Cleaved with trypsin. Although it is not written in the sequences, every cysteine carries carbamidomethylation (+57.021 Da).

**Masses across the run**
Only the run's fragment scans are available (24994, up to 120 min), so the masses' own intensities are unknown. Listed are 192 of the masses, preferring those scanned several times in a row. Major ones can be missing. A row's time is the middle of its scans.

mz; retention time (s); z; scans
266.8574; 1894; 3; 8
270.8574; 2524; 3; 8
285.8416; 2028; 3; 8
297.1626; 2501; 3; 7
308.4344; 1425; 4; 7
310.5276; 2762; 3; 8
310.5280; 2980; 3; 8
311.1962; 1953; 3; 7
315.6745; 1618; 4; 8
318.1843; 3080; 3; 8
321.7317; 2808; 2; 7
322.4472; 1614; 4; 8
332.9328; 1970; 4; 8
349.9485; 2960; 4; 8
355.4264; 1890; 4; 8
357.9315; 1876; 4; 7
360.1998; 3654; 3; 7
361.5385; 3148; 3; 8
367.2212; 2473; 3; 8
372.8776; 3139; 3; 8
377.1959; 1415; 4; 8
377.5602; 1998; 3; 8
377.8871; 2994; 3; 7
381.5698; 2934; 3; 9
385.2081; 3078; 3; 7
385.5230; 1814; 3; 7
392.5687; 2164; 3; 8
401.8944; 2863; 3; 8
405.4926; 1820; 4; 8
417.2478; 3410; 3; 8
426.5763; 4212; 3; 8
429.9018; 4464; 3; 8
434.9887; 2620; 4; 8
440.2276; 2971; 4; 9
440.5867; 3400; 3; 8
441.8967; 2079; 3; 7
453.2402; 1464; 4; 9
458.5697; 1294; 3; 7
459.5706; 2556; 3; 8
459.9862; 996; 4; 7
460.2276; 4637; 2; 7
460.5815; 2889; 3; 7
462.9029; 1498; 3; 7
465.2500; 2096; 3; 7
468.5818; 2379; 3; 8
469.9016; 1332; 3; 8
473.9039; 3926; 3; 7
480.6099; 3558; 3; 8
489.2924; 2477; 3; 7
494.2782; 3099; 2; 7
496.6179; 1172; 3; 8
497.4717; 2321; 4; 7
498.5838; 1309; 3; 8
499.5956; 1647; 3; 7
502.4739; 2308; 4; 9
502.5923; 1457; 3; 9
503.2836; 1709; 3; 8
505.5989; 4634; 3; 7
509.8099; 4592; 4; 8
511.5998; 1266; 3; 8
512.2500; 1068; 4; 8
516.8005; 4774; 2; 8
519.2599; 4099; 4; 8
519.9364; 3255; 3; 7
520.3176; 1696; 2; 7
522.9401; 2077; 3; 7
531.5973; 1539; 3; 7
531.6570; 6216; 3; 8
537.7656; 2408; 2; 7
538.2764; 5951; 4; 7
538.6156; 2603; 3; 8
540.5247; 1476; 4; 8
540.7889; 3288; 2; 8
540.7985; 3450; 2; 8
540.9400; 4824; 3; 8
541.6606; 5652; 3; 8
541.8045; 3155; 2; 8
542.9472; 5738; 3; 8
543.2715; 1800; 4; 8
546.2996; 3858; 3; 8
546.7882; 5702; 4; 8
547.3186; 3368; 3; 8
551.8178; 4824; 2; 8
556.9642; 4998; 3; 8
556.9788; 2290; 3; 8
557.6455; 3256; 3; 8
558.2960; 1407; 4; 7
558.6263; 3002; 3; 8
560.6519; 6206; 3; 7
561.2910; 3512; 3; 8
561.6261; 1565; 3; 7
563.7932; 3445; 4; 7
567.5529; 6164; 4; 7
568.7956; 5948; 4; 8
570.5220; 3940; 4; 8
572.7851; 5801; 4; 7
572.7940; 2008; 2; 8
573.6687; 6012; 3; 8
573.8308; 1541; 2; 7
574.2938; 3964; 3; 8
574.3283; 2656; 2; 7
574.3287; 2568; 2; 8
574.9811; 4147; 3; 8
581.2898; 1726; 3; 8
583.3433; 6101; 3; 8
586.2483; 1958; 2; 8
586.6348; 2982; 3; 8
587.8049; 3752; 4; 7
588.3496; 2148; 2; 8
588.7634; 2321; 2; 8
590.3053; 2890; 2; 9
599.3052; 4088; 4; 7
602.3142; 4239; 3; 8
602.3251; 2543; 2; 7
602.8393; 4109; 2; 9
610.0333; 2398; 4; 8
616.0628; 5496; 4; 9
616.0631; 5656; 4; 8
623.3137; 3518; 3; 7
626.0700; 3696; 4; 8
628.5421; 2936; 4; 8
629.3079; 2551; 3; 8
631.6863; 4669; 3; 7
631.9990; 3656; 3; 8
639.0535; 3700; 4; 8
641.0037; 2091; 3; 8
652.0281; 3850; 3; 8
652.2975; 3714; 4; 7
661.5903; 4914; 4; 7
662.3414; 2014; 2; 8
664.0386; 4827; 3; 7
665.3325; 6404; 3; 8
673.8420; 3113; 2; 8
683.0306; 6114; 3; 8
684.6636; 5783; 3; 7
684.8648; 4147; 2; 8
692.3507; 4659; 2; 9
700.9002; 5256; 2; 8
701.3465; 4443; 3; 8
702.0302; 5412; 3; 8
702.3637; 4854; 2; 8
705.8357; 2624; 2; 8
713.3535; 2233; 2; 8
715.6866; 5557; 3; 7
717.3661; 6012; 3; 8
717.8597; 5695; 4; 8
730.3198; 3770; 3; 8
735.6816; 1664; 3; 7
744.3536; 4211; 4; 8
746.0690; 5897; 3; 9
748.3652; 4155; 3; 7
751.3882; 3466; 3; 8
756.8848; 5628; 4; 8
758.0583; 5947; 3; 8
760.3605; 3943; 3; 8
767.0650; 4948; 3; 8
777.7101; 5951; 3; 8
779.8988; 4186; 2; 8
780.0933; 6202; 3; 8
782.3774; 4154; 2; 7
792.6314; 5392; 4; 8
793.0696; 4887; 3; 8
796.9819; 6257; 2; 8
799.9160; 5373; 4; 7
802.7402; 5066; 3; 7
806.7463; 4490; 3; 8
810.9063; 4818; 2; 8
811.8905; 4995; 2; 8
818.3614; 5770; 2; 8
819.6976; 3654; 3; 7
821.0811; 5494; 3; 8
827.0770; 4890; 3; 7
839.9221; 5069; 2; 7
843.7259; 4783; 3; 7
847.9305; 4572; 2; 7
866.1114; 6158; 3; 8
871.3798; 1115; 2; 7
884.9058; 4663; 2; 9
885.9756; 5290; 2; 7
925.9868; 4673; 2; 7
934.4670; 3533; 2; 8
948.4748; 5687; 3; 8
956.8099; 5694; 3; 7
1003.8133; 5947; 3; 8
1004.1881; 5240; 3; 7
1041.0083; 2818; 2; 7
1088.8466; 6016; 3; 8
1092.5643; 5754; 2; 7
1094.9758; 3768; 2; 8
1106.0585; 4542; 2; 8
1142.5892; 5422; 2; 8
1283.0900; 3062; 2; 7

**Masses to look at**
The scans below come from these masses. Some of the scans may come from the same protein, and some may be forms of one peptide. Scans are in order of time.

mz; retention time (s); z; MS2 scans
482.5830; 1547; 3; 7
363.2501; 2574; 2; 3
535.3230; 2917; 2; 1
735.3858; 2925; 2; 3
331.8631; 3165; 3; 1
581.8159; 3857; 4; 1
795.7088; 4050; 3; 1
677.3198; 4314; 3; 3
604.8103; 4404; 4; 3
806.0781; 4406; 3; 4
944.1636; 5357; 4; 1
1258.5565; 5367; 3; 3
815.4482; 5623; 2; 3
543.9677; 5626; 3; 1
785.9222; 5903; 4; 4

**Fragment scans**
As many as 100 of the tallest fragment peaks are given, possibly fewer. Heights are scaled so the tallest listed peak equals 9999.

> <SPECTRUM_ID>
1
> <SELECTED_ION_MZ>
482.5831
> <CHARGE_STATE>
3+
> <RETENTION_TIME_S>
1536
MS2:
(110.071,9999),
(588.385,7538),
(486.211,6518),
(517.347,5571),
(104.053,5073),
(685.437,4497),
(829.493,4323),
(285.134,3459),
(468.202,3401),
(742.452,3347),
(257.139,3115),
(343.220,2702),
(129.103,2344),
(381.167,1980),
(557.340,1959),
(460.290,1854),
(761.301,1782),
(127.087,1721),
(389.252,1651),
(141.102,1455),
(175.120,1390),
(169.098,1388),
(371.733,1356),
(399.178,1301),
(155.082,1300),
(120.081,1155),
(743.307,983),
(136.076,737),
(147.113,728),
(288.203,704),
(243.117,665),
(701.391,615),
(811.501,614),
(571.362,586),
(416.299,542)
What it could be: {"HFNSMSGPATLRK": "99%"}
Fragment annotation:
immonium M: 104.053
immonium H: 110.071
immonium F: 120.081
int GP-CO: 127.087
y1-H2O: 129.103
int PA-CO: 141.102
y1: 147.113
int GP: 155.082
int PA: 169.098
a2: 257.139
b2: 285.134
y6++: 343.220
y7++: 371.733
b3-H2O: 381.167
b3: 399.178
y3: 416.299
b4-H2O: 468.202
b4: 486.211
y4: 517.347
y5-NH3: 571.362
y5: 588.385
y6: 685.437
y7: 742.452
b7: 761.301
y8: 829.493

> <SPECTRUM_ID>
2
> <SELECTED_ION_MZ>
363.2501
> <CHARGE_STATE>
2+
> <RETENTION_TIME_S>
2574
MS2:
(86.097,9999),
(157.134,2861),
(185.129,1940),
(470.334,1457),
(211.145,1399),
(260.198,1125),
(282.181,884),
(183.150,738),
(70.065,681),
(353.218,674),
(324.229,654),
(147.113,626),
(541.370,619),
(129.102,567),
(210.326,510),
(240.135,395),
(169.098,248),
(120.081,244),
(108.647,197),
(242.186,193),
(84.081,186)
What it could be: {"LAAPLLK": "85%"}
Fragment annotation:
immonium P: 70.065
immonium K-NH3: 84.081
immonium L/I: 86.097
y1-H2O: 129.102
y1: 147.113
a2: 157.134
int AP: 169.098
int PL-CO: 183.150
b2: 185.129
int PL: 211.145
int AAP: 240.135
y2-H2O: 242.186
y2: 260.198
int APL: 282.181
int PLL: 324.229
b4: 353.218
y4: 470.334
y5: 541.370

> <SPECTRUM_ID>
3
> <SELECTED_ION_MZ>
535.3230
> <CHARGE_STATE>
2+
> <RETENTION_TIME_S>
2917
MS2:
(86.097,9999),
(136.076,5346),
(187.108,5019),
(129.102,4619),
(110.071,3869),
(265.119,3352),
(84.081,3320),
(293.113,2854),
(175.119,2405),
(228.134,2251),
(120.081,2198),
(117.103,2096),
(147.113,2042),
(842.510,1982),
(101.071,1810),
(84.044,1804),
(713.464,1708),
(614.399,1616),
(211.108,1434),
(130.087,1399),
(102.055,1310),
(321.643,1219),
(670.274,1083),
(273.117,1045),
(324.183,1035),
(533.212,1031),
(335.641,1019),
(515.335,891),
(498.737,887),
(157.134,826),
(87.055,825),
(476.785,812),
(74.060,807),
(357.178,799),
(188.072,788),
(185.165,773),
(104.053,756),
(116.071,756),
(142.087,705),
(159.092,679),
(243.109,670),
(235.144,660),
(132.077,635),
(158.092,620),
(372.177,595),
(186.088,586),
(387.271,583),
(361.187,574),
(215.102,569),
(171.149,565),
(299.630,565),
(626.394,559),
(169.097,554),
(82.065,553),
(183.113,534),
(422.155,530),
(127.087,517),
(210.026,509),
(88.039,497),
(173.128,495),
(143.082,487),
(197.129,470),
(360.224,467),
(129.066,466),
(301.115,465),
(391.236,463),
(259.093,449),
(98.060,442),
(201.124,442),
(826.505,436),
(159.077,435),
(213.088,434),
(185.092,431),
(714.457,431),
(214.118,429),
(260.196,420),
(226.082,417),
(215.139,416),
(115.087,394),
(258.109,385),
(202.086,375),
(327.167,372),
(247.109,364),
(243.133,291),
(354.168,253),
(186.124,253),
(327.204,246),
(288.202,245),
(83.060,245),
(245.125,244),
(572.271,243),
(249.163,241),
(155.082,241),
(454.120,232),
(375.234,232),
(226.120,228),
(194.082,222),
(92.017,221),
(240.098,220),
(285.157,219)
What it could be: {"VQEVVQVLR": "99%"}
Fragment annotation:
immonium E-H2O: 84.044
immonium L/I: 86.097
immonium Q: 101.071
immonium E: 102.055
y1-NH3: 158.092
y1: 175.119
b2-NH3: 211.108
b2: 228.134
y2: 288.202
int VVQ: 327.204
b3: 357.178
y3: 387.271
y8-H2O++: 476.785
y4: 515.335
y5: 614.399
y6: 713.464
y7: 842.510

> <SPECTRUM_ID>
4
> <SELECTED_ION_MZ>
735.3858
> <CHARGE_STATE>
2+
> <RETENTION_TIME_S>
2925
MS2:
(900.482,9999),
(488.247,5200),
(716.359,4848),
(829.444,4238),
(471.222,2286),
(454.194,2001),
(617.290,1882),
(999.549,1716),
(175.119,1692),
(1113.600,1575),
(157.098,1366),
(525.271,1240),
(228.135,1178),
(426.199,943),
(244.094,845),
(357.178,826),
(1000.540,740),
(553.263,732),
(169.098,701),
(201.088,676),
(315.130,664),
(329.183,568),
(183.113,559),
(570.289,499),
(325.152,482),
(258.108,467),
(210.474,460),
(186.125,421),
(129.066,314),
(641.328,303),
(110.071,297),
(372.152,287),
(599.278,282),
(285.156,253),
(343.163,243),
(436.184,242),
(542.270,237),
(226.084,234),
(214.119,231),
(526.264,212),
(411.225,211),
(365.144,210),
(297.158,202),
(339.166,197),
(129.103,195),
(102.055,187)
What it could be: {"VGAENVAIVEPSER": "99%"}
Fragment annotation:
immonium E: 102.055
int GA: 129.066
a2: 129.103
b2: 157.098
y1: 175.119
int NV-CO: 186.125
int AE: 201.088
int NV: 214.119
int EN-H2O: 226.084
b3: 228.135
int EN: 244.094
int GAE: 258.108
int NVA: 285.156
int AEN: 315.130
int ENV-H2O: 325.152
a4: 329.183
b4-H2O: 339.166
int ENV: 343.163
b4: 357.178
int GAEN: 372.152
b5-NH3: 454.194
b5: 471.222
y4: 488.247
b6-NH3: 553.263
b6: 570.289
y5-H2O: 599.278
y5: 617.290
b7: 641.328
y6: 716.359
y7: 829.444
y8: 900.482
y9: 999.549
y10: 1113.600

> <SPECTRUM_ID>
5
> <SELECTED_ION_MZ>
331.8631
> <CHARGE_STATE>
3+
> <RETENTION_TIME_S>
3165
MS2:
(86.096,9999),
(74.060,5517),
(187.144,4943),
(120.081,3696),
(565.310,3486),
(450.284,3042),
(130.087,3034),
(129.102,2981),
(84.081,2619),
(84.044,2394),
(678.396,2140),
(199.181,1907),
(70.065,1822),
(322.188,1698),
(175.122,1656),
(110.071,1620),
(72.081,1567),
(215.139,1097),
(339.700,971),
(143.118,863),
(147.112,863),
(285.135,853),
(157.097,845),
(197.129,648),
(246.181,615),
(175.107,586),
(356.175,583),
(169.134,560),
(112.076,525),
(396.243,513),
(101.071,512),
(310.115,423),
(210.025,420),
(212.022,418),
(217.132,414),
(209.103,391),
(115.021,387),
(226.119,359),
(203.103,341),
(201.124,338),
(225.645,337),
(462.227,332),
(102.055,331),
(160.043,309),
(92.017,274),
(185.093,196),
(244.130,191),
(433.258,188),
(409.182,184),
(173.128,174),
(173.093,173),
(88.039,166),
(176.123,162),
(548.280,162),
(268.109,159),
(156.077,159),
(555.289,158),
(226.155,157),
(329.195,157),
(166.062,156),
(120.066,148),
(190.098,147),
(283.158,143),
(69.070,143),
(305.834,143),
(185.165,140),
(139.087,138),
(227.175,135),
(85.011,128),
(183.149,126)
What it could be: {"TTLLDKFR": "99%"}
Fragment annotation:
a1: 74.060
immonium K-NH3: 84.081
immonium L/I: 86.096
immonium D: 88.039
immonium F: 120.081
a2: 175.107
y1: 175.122
y1 13C: 176.123
b2-H2O: 185.093
int TL-CO: 187.144
int TL-H2O: 197.129
int LL-CO: 199.181
b2: 203.103
int TL: 215.139
y3-NH3++: 217.132
y3++: 225.645
int LL: 227.175
int DK: 244.130
y4++: 283.158
y2: 322.188
y5++: 339.700
y6++: 396.243
y3-NH3: 433.258
y3: 450.284
y4-NH3: 548.280
y4: 565.310
y5: 678.396

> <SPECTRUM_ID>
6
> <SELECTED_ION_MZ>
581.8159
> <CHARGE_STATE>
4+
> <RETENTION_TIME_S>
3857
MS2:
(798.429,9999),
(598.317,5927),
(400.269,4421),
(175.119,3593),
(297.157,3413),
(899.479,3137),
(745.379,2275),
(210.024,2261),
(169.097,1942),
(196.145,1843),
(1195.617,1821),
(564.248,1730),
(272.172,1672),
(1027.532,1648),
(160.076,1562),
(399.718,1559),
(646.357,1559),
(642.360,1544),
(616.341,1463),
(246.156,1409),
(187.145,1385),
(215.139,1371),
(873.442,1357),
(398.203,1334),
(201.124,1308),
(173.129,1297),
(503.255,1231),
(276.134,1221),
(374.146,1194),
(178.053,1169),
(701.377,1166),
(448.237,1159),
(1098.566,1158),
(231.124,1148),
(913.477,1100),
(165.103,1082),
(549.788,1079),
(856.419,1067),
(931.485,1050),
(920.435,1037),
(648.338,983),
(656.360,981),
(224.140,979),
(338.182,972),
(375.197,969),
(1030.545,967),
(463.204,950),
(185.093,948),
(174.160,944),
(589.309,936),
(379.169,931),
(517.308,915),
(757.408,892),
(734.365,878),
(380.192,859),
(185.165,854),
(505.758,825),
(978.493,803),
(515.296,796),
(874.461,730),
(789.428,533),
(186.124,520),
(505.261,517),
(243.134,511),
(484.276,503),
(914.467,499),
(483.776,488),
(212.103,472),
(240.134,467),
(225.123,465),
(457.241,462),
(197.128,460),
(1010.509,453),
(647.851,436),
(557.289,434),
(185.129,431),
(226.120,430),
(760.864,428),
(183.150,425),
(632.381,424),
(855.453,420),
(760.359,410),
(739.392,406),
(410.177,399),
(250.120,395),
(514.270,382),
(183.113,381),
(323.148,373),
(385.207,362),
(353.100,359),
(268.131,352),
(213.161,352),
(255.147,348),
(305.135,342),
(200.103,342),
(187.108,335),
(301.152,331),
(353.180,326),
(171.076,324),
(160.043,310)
What it could be: {"FQKIEPSTVVPAQTPWDKPR": "99%"}
Fragment annotation:
int PA: 169.097
int TV-CO: 173.129
y1: 175.119
int TV-H2O: 183.113
int PS: 185.093
int VP: 197.128
int AQ: 200.103
int TV: 201.124
int IE-CO: 215.139
int IE-H2O: 225.123
int IE: 243.134
y2-NH3: 255.147
y2: 272.172
b2: 276.134
int PAQ: 297.157
int AQT: 301.152
int PSTV: 385.207
int PAQT: 398.203
y6++: 399.718
y3: 400.269
b8-H2O++: 457.241
int PSTVV: 484.276
y8-H2O++: 505.261
y8-NH3++: 505.758
y8++: 514.270
y4: 515.296
b4: 517.308
y9++: 549.788
y10-H2O++: 589.309
y10++: 598.317
b5: 646.357
y11++: 647.851
y5: 701.377
y13-NH3++: 739.392
y6: 798.429
y7: 899.479
b8-H2O: 913.477
b8-NH3: 914.467
b8: 931.485
y8-NH3: 1010.509
y8: 1027.532
b9: 1030.545
y9: 1098.566
y10: 1195.617
Apparently also in the isolation window: ADKEIVTLQELQEAR (3+), giving y2 246.156, y3 375.197, y4 503.255, b5 557.289, y5 616.341, b6 656.360, y6 745.379, b7 757.408, y7 873.442

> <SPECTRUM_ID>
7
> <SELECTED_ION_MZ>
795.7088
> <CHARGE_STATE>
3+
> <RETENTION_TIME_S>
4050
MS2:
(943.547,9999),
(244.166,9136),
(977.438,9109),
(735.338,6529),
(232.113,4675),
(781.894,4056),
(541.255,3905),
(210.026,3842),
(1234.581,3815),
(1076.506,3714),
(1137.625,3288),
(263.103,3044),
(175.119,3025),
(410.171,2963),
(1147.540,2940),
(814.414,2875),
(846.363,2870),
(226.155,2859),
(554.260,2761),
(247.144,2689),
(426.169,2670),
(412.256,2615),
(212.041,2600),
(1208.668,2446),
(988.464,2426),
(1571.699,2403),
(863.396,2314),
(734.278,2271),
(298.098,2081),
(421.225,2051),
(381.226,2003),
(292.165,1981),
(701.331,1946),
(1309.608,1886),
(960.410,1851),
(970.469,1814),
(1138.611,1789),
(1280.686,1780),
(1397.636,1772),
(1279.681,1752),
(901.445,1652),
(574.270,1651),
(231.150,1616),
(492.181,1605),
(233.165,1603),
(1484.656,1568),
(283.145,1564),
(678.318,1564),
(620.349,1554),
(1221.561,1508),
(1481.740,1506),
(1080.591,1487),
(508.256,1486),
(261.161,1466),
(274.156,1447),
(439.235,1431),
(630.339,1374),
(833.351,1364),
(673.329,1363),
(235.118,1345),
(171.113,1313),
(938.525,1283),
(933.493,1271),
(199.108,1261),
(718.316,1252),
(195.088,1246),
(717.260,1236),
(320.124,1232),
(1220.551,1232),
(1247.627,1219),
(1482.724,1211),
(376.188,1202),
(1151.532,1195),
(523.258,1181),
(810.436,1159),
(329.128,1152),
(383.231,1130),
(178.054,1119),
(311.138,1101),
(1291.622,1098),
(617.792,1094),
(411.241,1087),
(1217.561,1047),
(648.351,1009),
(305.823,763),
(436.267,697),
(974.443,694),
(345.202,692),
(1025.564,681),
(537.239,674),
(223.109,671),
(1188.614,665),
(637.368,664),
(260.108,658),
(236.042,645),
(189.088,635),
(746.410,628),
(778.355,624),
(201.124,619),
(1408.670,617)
What it could be: {"KYFDFLSSYSAVNQGHCHPK": "99%"}
Fragment annotation:
int AV: 171.113
int GH: 195.088
int LS: 201.124
y2-H2O: 226.155
int FL-CO: 233.165
int HP: 235.118
y2: 244.166
int FL: 261.161
int FD: 263.103
b2-H2O: 274.156
int YF-CO: 283.145
b2: 292.165
int HC: 298.098
int YF: 311.138
int DFL: 376.188
y3: 381.226
int FDF: 410.171
a3: 411.241
b3-H2O: 421.225
int YFD: 426.169
b3: 439.235
int GHCH: 492.181
int FDFL: 523.258
b4-NH3: 537.239
y4: 541.255
b4: 554.260
y10++: 574.270
y11++: 617.792
y5: 678.318
b5: 701.331
y6-NH3: 718.316
y6: 735.338
b6: 814.414
y7-NH3: 846.363
y7: 863.396
b7: 901.445
y8-NH3: 960.410
b8-H2O: 970.469
y8: 977.438
b8: 988.464
y9: 1076.506
y10: 1147.540
b9: 1151.532
y11-NH3: 1217.561
b10-H2O: 1220.551
b10-NH3: 1221.561
y11: 1234.581
b11: 1309.608
y12: 1397.636
b12: 1408.670
y13: 1484.656
y14: 1571.699

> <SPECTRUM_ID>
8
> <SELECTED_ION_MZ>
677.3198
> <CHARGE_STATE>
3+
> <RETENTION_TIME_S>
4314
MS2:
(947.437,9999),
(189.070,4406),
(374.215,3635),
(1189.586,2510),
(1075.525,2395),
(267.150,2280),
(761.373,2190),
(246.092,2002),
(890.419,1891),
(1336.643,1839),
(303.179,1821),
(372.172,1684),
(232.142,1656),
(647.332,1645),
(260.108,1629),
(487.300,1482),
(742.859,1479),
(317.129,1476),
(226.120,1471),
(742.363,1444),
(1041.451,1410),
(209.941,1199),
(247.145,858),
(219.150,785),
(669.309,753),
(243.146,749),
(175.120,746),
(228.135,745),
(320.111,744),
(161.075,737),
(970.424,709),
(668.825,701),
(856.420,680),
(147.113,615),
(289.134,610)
What it could be: {"MGMGAVFFNKGENCIAAGR": "99%"}
Fragment annotation:
a2: 161.075
y1: 175.120
b2: 189.070
int VF-CO: 219.150
int GAV: 228.135
y2: 232.142
int NK: 243.146
int GMG: 246.092
int VF: 247.145
int MGA: 260.108
y3: 303.179
int GMGA: 317.129
b3: 320.111
y4: 374.215
y5: 487.300
y6: 647.332
y12++: 668.825
y13++: 742.363
y13++ 13C: 742.859
y7: 761.373
y8: 890.419
y9: 947.437
y10: 1075.525
y11: 1189.586
y12: 1336.643

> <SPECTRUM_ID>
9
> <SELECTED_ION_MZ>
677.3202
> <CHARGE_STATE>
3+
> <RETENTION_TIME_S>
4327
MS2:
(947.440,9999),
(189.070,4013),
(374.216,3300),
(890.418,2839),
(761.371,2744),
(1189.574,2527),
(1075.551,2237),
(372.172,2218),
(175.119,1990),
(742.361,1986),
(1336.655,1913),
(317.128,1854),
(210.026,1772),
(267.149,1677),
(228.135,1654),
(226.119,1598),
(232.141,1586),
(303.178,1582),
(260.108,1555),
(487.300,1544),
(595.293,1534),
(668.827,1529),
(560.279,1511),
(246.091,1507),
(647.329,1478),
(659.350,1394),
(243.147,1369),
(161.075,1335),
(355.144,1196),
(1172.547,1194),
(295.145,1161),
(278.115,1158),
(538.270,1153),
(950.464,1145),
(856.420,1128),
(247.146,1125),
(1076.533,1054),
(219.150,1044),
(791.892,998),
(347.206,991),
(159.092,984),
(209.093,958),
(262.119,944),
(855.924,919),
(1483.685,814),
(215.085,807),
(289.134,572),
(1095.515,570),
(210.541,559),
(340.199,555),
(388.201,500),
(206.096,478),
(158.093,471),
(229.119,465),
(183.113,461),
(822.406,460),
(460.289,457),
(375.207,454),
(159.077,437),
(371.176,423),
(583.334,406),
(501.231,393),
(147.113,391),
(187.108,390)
The same precursor as scan 8 and at about the same time. The peaks in common include that scan's y6, y7, y8, y9, y11, y12, y12++ and y13++.
What it could be: {"MGMGAVFFNKGENCIAAGR": "99%"}
Fragment annotation:
y1-NH3: 158.093
a2: 161.075
y1: 175.119
b2: 189.070
int VF-CO: 219.150
int GAV: 228.135
y2: 232.141
int NK: 243.147
int GMG: 246.091
int VF: 247.146
int MGA: 260.108
int FN: 262.119
int FF-CO: 267.149
int FF: 295.145
y3: 303.178
int GMGA: 317.128
y4: 374.216
y5: 487.300
y10++: 538.270
y11++: 595.293
y6: 647.329
y12++: 668.827
y13++: 742.361
y7: 761.371
y14++: 791.892
y16++: 855.924
y16++ 13C: 856.420
y8: 890.418
y9: 947.440
y11-NH3: 1172.547
y11: 1189.574
y12: 1336.655

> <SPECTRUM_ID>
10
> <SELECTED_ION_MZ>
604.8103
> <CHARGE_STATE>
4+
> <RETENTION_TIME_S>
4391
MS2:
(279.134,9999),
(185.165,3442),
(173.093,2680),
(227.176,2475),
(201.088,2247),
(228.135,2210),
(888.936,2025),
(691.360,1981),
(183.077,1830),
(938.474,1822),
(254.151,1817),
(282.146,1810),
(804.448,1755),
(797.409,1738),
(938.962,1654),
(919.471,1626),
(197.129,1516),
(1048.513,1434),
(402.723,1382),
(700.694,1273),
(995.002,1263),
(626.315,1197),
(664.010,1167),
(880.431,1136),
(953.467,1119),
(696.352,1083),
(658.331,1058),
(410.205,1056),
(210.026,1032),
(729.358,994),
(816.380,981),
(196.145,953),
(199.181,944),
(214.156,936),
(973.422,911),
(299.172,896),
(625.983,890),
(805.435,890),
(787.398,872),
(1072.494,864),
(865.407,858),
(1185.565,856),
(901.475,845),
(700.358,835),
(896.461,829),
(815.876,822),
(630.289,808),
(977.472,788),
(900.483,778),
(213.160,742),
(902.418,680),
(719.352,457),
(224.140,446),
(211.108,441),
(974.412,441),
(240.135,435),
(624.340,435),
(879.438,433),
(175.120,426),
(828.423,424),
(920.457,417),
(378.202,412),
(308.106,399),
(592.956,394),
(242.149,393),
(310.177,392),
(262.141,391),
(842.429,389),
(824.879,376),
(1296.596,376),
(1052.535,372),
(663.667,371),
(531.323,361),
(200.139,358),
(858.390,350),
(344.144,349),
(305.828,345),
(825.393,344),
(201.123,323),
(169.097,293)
What it could be: {"EAVQLVNTREEVEDLCRLDK": "99%"}
Fragment annotation:
a2: 173.093
b2-H2O: 183.077
b2: 201.088
y2: 262.141
b3-H2O: 282.146
int AVQ: 299.172
int VED: 344.144
y6++: 402.723
b4-H2O: 410.205
y4: 531.323
y14+++: 592.956
y15+++: 625.983
b11-H2O++: 626.315
y16+++: 663.667
y5: 691.360
y6: 804.448
y14-NH3++: 880.431
y14++: 888.936
y7: 919.471
y15++: 938.474
y16++: 995.002
y8: 1048.513

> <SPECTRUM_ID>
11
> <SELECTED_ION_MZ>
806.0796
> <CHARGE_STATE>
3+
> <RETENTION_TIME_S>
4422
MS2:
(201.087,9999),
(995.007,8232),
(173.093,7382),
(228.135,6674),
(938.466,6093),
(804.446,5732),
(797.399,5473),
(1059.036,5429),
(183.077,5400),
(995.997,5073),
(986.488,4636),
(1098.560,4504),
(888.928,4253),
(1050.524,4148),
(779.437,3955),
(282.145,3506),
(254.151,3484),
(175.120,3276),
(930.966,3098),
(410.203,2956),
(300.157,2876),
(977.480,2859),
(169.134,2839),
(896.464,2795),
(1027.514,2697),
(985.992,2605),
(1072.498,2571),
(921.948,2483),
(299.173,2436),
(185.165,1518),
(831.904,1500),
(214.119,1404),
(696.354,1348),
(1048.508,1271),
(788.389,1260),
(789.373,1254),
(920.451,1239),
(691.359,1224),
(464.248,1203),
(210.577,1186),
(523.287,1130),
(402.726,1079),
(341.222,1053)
Same neutral mass as scan 10, at another charge. Recurring here: that scan's b2, y5, y6, y6++, y8, y14++, y15++ and y16++.
What it could be: {"EAVQLVNTREEVEDLCRLDK": "90%"}
Fragment annotation:
a2: 173.093
b2-H2O: 183.077
b2: 201.087
int VN: 214.119
int VQ: 228.135
b3-H2O: 282.145
int AVQ: 299.173
b3: 300.157
int VQL: 341.222
y6++: 402.726
b4-H2O: 410.203
b5-H2O: 523.287
y5: 691.359
y6: 804.446
y13++: 831.904
y14++: 888.928
y15++: 938.466
y16-H2O++: 985.992
y16-NH3++: 986.488
y16++: 995.007
y8: 1048.508
y17-NH3++: 1050.524
y17++: 1059.036

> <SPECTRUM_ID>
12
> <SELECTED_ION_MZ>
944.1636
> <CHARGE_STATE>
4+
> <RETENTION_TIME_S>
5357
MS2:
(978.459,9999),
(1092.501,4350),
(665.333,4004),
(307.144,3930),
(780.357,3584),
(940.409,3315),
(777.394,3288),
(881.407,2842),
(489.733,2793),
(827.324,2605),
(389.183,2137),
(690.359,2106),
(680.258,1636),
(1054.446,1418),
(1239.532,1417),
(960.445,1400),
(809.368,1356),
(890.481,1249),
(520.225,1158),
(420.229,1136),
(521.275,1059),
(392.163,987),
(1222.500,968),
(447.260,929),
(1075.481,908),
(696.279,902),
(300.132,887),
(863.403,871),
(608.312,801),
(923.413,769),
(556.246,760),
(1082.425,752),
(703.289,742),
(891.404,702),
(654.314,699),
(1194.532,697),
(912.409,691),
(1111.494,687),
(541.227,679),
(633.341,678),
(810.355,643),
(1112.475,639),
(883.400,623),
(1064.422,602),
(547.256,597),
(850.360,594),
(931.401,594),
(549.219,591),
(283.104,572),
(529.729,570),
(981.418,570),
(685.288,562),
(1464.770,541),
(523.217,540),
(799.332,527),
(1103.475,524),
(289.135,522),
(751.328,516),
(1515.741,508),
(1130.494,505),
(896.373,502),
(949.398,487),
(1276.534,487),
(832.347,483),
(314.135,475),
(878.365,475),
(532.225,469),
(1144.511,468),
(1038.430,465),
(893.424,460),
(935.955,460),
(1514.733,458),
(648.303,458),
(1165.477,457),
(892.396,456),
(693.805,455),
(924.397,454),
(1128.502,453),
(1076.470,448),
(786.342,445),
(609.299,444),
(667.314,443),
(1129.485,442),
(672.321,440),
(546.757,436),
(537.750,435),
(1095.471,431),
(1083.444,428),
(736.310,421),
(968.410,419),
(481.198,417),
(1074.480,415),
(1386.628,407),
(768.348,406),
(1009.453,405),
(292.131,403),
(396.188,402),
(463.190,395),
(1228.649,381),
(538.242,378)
What it could be: {"MPYQCFINGQFTDADDGKTYDTINPTDGSTICK": "99%"}
Fragment annotation:
y2-H2O: 289.135
int YQ: 292.131
int NGQ: 300.132
y2: 307.144
int PTD: 314.135
int PYQ: 389.183
b3: 392.163
y3: 420.229
int TYDT: 481.198
y9++: 489.733
b4: 520.225
y4: 521.275
y10-H2O++: 537.750
y10-NH3++: 538.242
y10++: 546.757
y5: 608.312
y6-NH3: 648.303
y6: 665.333
b5: 680.258
int PYQCF: 696.279
y7: 780.357
a6: 799.332
int PYQCFI: 809.368
b6: 827.324
y8-H2O: 863.403
y8: 881.407
a7: 912.409
y17++: 935.955
b7: 940.409
y9-H2O: 960.445
y9: 978.459
b8: 1054.446
y10-NH3: 1075.481
y10: 1092.501
b19++: 1095.471
y22++: 1194.532
b10-NH3: 1222.500
b10: 1239.532
b22-NH3++: 1276.534

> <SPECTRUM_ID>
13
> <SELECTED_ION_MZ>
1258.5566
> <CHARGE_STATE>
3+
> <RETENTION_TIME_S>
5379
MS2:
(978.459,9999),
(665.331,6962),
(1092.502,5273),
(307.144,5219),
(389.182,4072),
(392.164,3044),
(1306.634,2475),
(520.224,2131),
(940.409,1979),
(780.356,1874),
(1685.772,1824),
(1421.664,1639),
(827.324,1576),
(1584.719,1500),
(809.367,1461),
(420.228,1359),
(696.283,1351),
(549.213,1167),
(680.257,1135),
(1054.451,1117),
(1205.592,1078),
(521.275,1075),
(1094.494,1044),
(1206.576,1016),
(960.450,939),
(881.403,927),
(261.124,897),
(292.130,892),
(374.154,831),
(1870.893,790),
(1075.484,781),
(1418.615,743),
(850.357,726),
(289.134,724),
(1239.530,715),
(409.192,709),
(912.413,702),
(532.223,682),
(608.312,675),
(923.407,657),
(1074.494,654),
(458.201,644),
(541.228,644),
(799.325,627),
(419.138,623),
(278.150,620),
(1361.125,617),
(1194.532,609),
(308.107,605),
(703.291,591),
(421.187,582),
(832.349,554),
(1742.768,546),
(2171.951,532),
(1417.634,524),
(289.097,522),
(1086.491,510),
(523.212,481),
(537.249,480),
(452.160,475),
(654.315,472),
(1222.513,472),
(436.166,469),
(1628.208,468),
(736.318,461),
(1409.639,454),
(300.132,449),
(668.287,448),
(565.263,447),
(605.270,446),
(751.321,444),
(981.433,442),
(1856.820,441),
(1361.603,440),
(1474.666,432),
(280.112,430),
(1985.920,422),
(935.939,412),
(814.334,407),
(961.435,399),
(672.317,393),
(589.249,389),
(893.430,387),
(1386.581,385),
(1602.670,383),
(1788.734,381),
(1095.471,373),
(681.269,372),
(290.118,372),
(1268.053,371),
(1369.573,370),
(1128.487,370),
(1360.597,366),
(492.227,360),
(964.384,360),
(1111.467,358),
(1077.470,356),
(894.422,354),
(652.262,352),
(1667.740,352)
Same neutral mass as scan 12, at another charge and at about the same time. The peaks in common include scan 12's y5, y6, y7, y8, y9, y10, y17++ and y22++.
What it could be: {"MPYQCFINGQFTDADDGKTYDTINPTDGSTICK": "99%"}
Fragment annotation:
int PY: 261.124
int CF-CO: 280.112
int QC: 289.097
y2-H2O: 289.134
y2-NH3: 290.118
int YQ: 292.130
int NGQ: 300.132
y2: 307.144
int CF: 308.107
b3-H2O: 374.154
int PYQ: 389.182
b3: 392.164
y3: 420.228
int QCF: 436.166
int YQC: 452.160
a4: 492.227
b4: 520.224
y4: 521.275
int PYQC: 549.213
y5: 608.312
a5: 652.262
y6: 665.331
b5: 680.257
int PYQCF: 696.283
y7: 780.356
a6: 799.325
int PYQCFI: 809.367
b6: 827.324
y8: 881.403
a7: 912.413
y17++: 935.939
b7: 940.409
y9-H2O: 960.450
y9-NH3: 961.435
y9: 978.459
b8: 1054.451
y10-H2O: 1074.494
y10-NH3: 1075.484
y20++: 1086.491
y10: 1092.502
b19++: 1095.471
b9: 1111.467
y22++: 1194.532
y11: 1205.592
b10-NH3: 1222.513
b10: 1239.530
y23++: 1268.053
y12: 1306.634
y25++: 1360.597
b11-NH3: 1369.573
y26++: 1417.634
y13: 1421.664
y14: 1584.719
b13: 1602.670
y15: 1685.772
b15: 1788.734
y17: 1870.893
y18: 1985.920

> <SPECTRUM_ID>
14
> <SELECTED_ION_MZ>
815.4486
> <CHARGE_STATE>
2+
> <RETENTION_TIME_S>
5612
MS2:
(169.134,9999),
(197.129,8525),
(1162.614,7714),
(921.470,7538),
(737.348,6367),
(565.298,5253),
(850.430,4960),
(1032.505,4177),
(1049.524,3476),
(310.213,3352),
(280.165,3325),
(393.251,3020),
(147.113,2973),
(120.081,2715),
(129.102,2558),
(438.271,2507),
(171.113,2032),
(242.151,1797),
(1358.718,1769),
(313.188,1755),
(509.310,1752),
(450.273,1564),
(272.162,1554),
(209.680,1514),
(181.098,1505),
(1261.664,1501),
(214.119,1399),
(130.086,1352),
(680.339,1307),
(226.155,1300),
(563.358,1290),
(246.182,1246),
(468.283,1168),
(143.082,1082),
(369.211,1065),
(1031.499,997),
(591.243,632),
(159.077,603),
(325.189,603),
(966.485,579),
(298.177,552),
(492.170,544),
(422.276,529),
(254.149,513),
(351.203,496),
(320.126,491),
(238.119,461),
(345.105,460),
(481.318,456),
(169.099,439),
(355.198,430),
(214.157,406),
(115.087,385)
What it could be: {"LGTPVLQALGDGDFVK": "99%"}
Fragment annotation:
immonium F: 120.081
y1-H2O: 129.102
y1-NH3: 130.086
y1: 147.113
int GT: 159.077
int PV-CO: 169.134
b2: 171.113
int PV: 197.129
int LQ-CO: 214.157
int LQ: 242.151
y2: 246.182
b3-H2O: 254.149
b3: 272.162
int TPV-H2O: 280.165
int TPV: 298.177
int PVL: 310.213
int LQA: 313.188
int GDF: 320.126
int GDGD: 345.105
b4-H2O: 351.203
int GTPV: 355.198
b4: 369.211
y3: 393.251
int PVLQ: 438.271
b5-H2O: 450.273
b5: 468.283
int PVLQA: 509.310
b6-H2O: 563.358
y5: 565.298
y7: 737.348
y8: 850.430
y9: 921.470
y10-NH3: 1032.505
y10: 1049.524
y11: 1162.614
y12: 1261.664
y13: 1358.718

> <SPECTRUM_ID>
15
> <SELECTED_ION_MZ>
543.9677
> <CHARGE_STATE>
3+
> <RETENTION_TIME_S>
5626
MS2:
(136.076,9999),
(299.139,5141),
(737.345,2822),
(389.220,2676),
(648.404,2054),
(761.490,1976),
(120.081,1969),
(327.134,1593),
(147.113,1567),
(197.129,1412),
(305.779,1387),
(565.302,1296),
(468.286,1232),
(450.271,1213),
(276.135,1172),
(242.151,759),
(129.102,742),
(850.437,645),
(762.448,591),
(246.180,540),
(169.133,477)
The same neutral mass as scan 14, at another charge and at about the same time. Recurring here: scan 14's b5, y1, y2, y5, y7 and y8.
What it could be: {"LGTPVLQALGDGDFVK": "90%"}
Fragment annotation:
immonium F: 120.081
y1-H2O: 129.102
y1: 147.113
y3++: 197.129
int ALG: 242.151
y2: 246.180
b5-H2O: 450.271
b5: 468.286
y5: 565.302
y7: 737.345
b8-H2O: 762.448
y8: 850.437

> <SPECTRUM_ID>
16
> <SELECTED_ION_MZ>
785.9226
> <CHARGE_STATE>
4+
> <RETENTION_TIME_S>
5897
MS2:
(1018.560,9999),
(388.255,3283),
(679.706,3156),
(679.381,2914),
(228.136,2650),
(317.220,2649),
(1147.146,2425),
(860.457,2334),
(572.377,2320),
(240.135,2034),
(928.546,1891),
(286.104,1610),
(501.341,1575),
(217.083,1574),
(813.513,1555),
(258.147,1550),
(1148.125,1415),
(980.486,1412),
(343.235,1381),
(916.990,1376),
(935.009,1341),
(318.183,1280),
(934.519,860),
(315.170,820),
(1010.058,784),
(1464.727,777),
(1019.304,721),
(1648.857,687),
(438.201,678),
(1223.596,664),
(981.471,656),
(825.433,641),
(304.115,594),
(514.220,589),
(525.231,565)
What it could be: {"GFLNSSELSGLPAGPDREGSLKDQLALAIGK": "90%"}
Fragment annotation:
int SE: 217.083
int LN: 228.136
int LSG-H2O: 240.135
int LSG: 258.147
int SSE-H2O: 286.104
int SSE: 304.115
int LNS: 315.170
y3: 317.220
b3: 318.183
y7++: 343.235
y4: 388.255
int PAGPD: 438.201
y5: 501.341
y6: 572.377
y20+++: 679.381
y8: 813.513
y9: 928.546
y18++: 934.519
y20-NH3++: 1010.058
y20++: 1018.560
y23++: 1147.146

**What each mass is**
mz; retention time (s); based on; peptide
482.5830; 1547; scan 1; HFNSMSGPATLRK
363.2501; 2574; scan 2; LAAPLLK
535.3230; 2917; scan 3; VQEVVQVLR
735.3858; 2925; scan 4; VGAENVAIVEPSER
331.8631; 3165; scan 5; TTLLDKFR
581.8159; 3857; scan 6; FQKIEPSTVVPAQTPWDKPR
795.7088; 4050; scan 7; KYFDFLSSYSAVNQGHCHPK
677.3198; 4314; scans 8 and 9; MGMGAVFFNKGENCIAAGR
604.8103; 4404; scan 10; EAVQLVNTREEVEDLCRLDK
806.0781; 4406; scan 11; EAVQLVNTREEVEDLCRLDK
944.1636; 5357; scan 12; MPYQCFINGQFTDADDGKTYDTINPTDGSTICK
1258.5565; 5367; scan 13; MPYQCFINGQFTDADDGKTYDTINPTDGSTICK
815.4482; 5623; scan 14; LGTPVLQALGDGDFVK
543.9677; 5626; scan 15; LGTPVLQALGDGDFVK
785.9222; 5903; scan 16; GFLNSSELSGLPAGPDREGSLKDQLALAIGK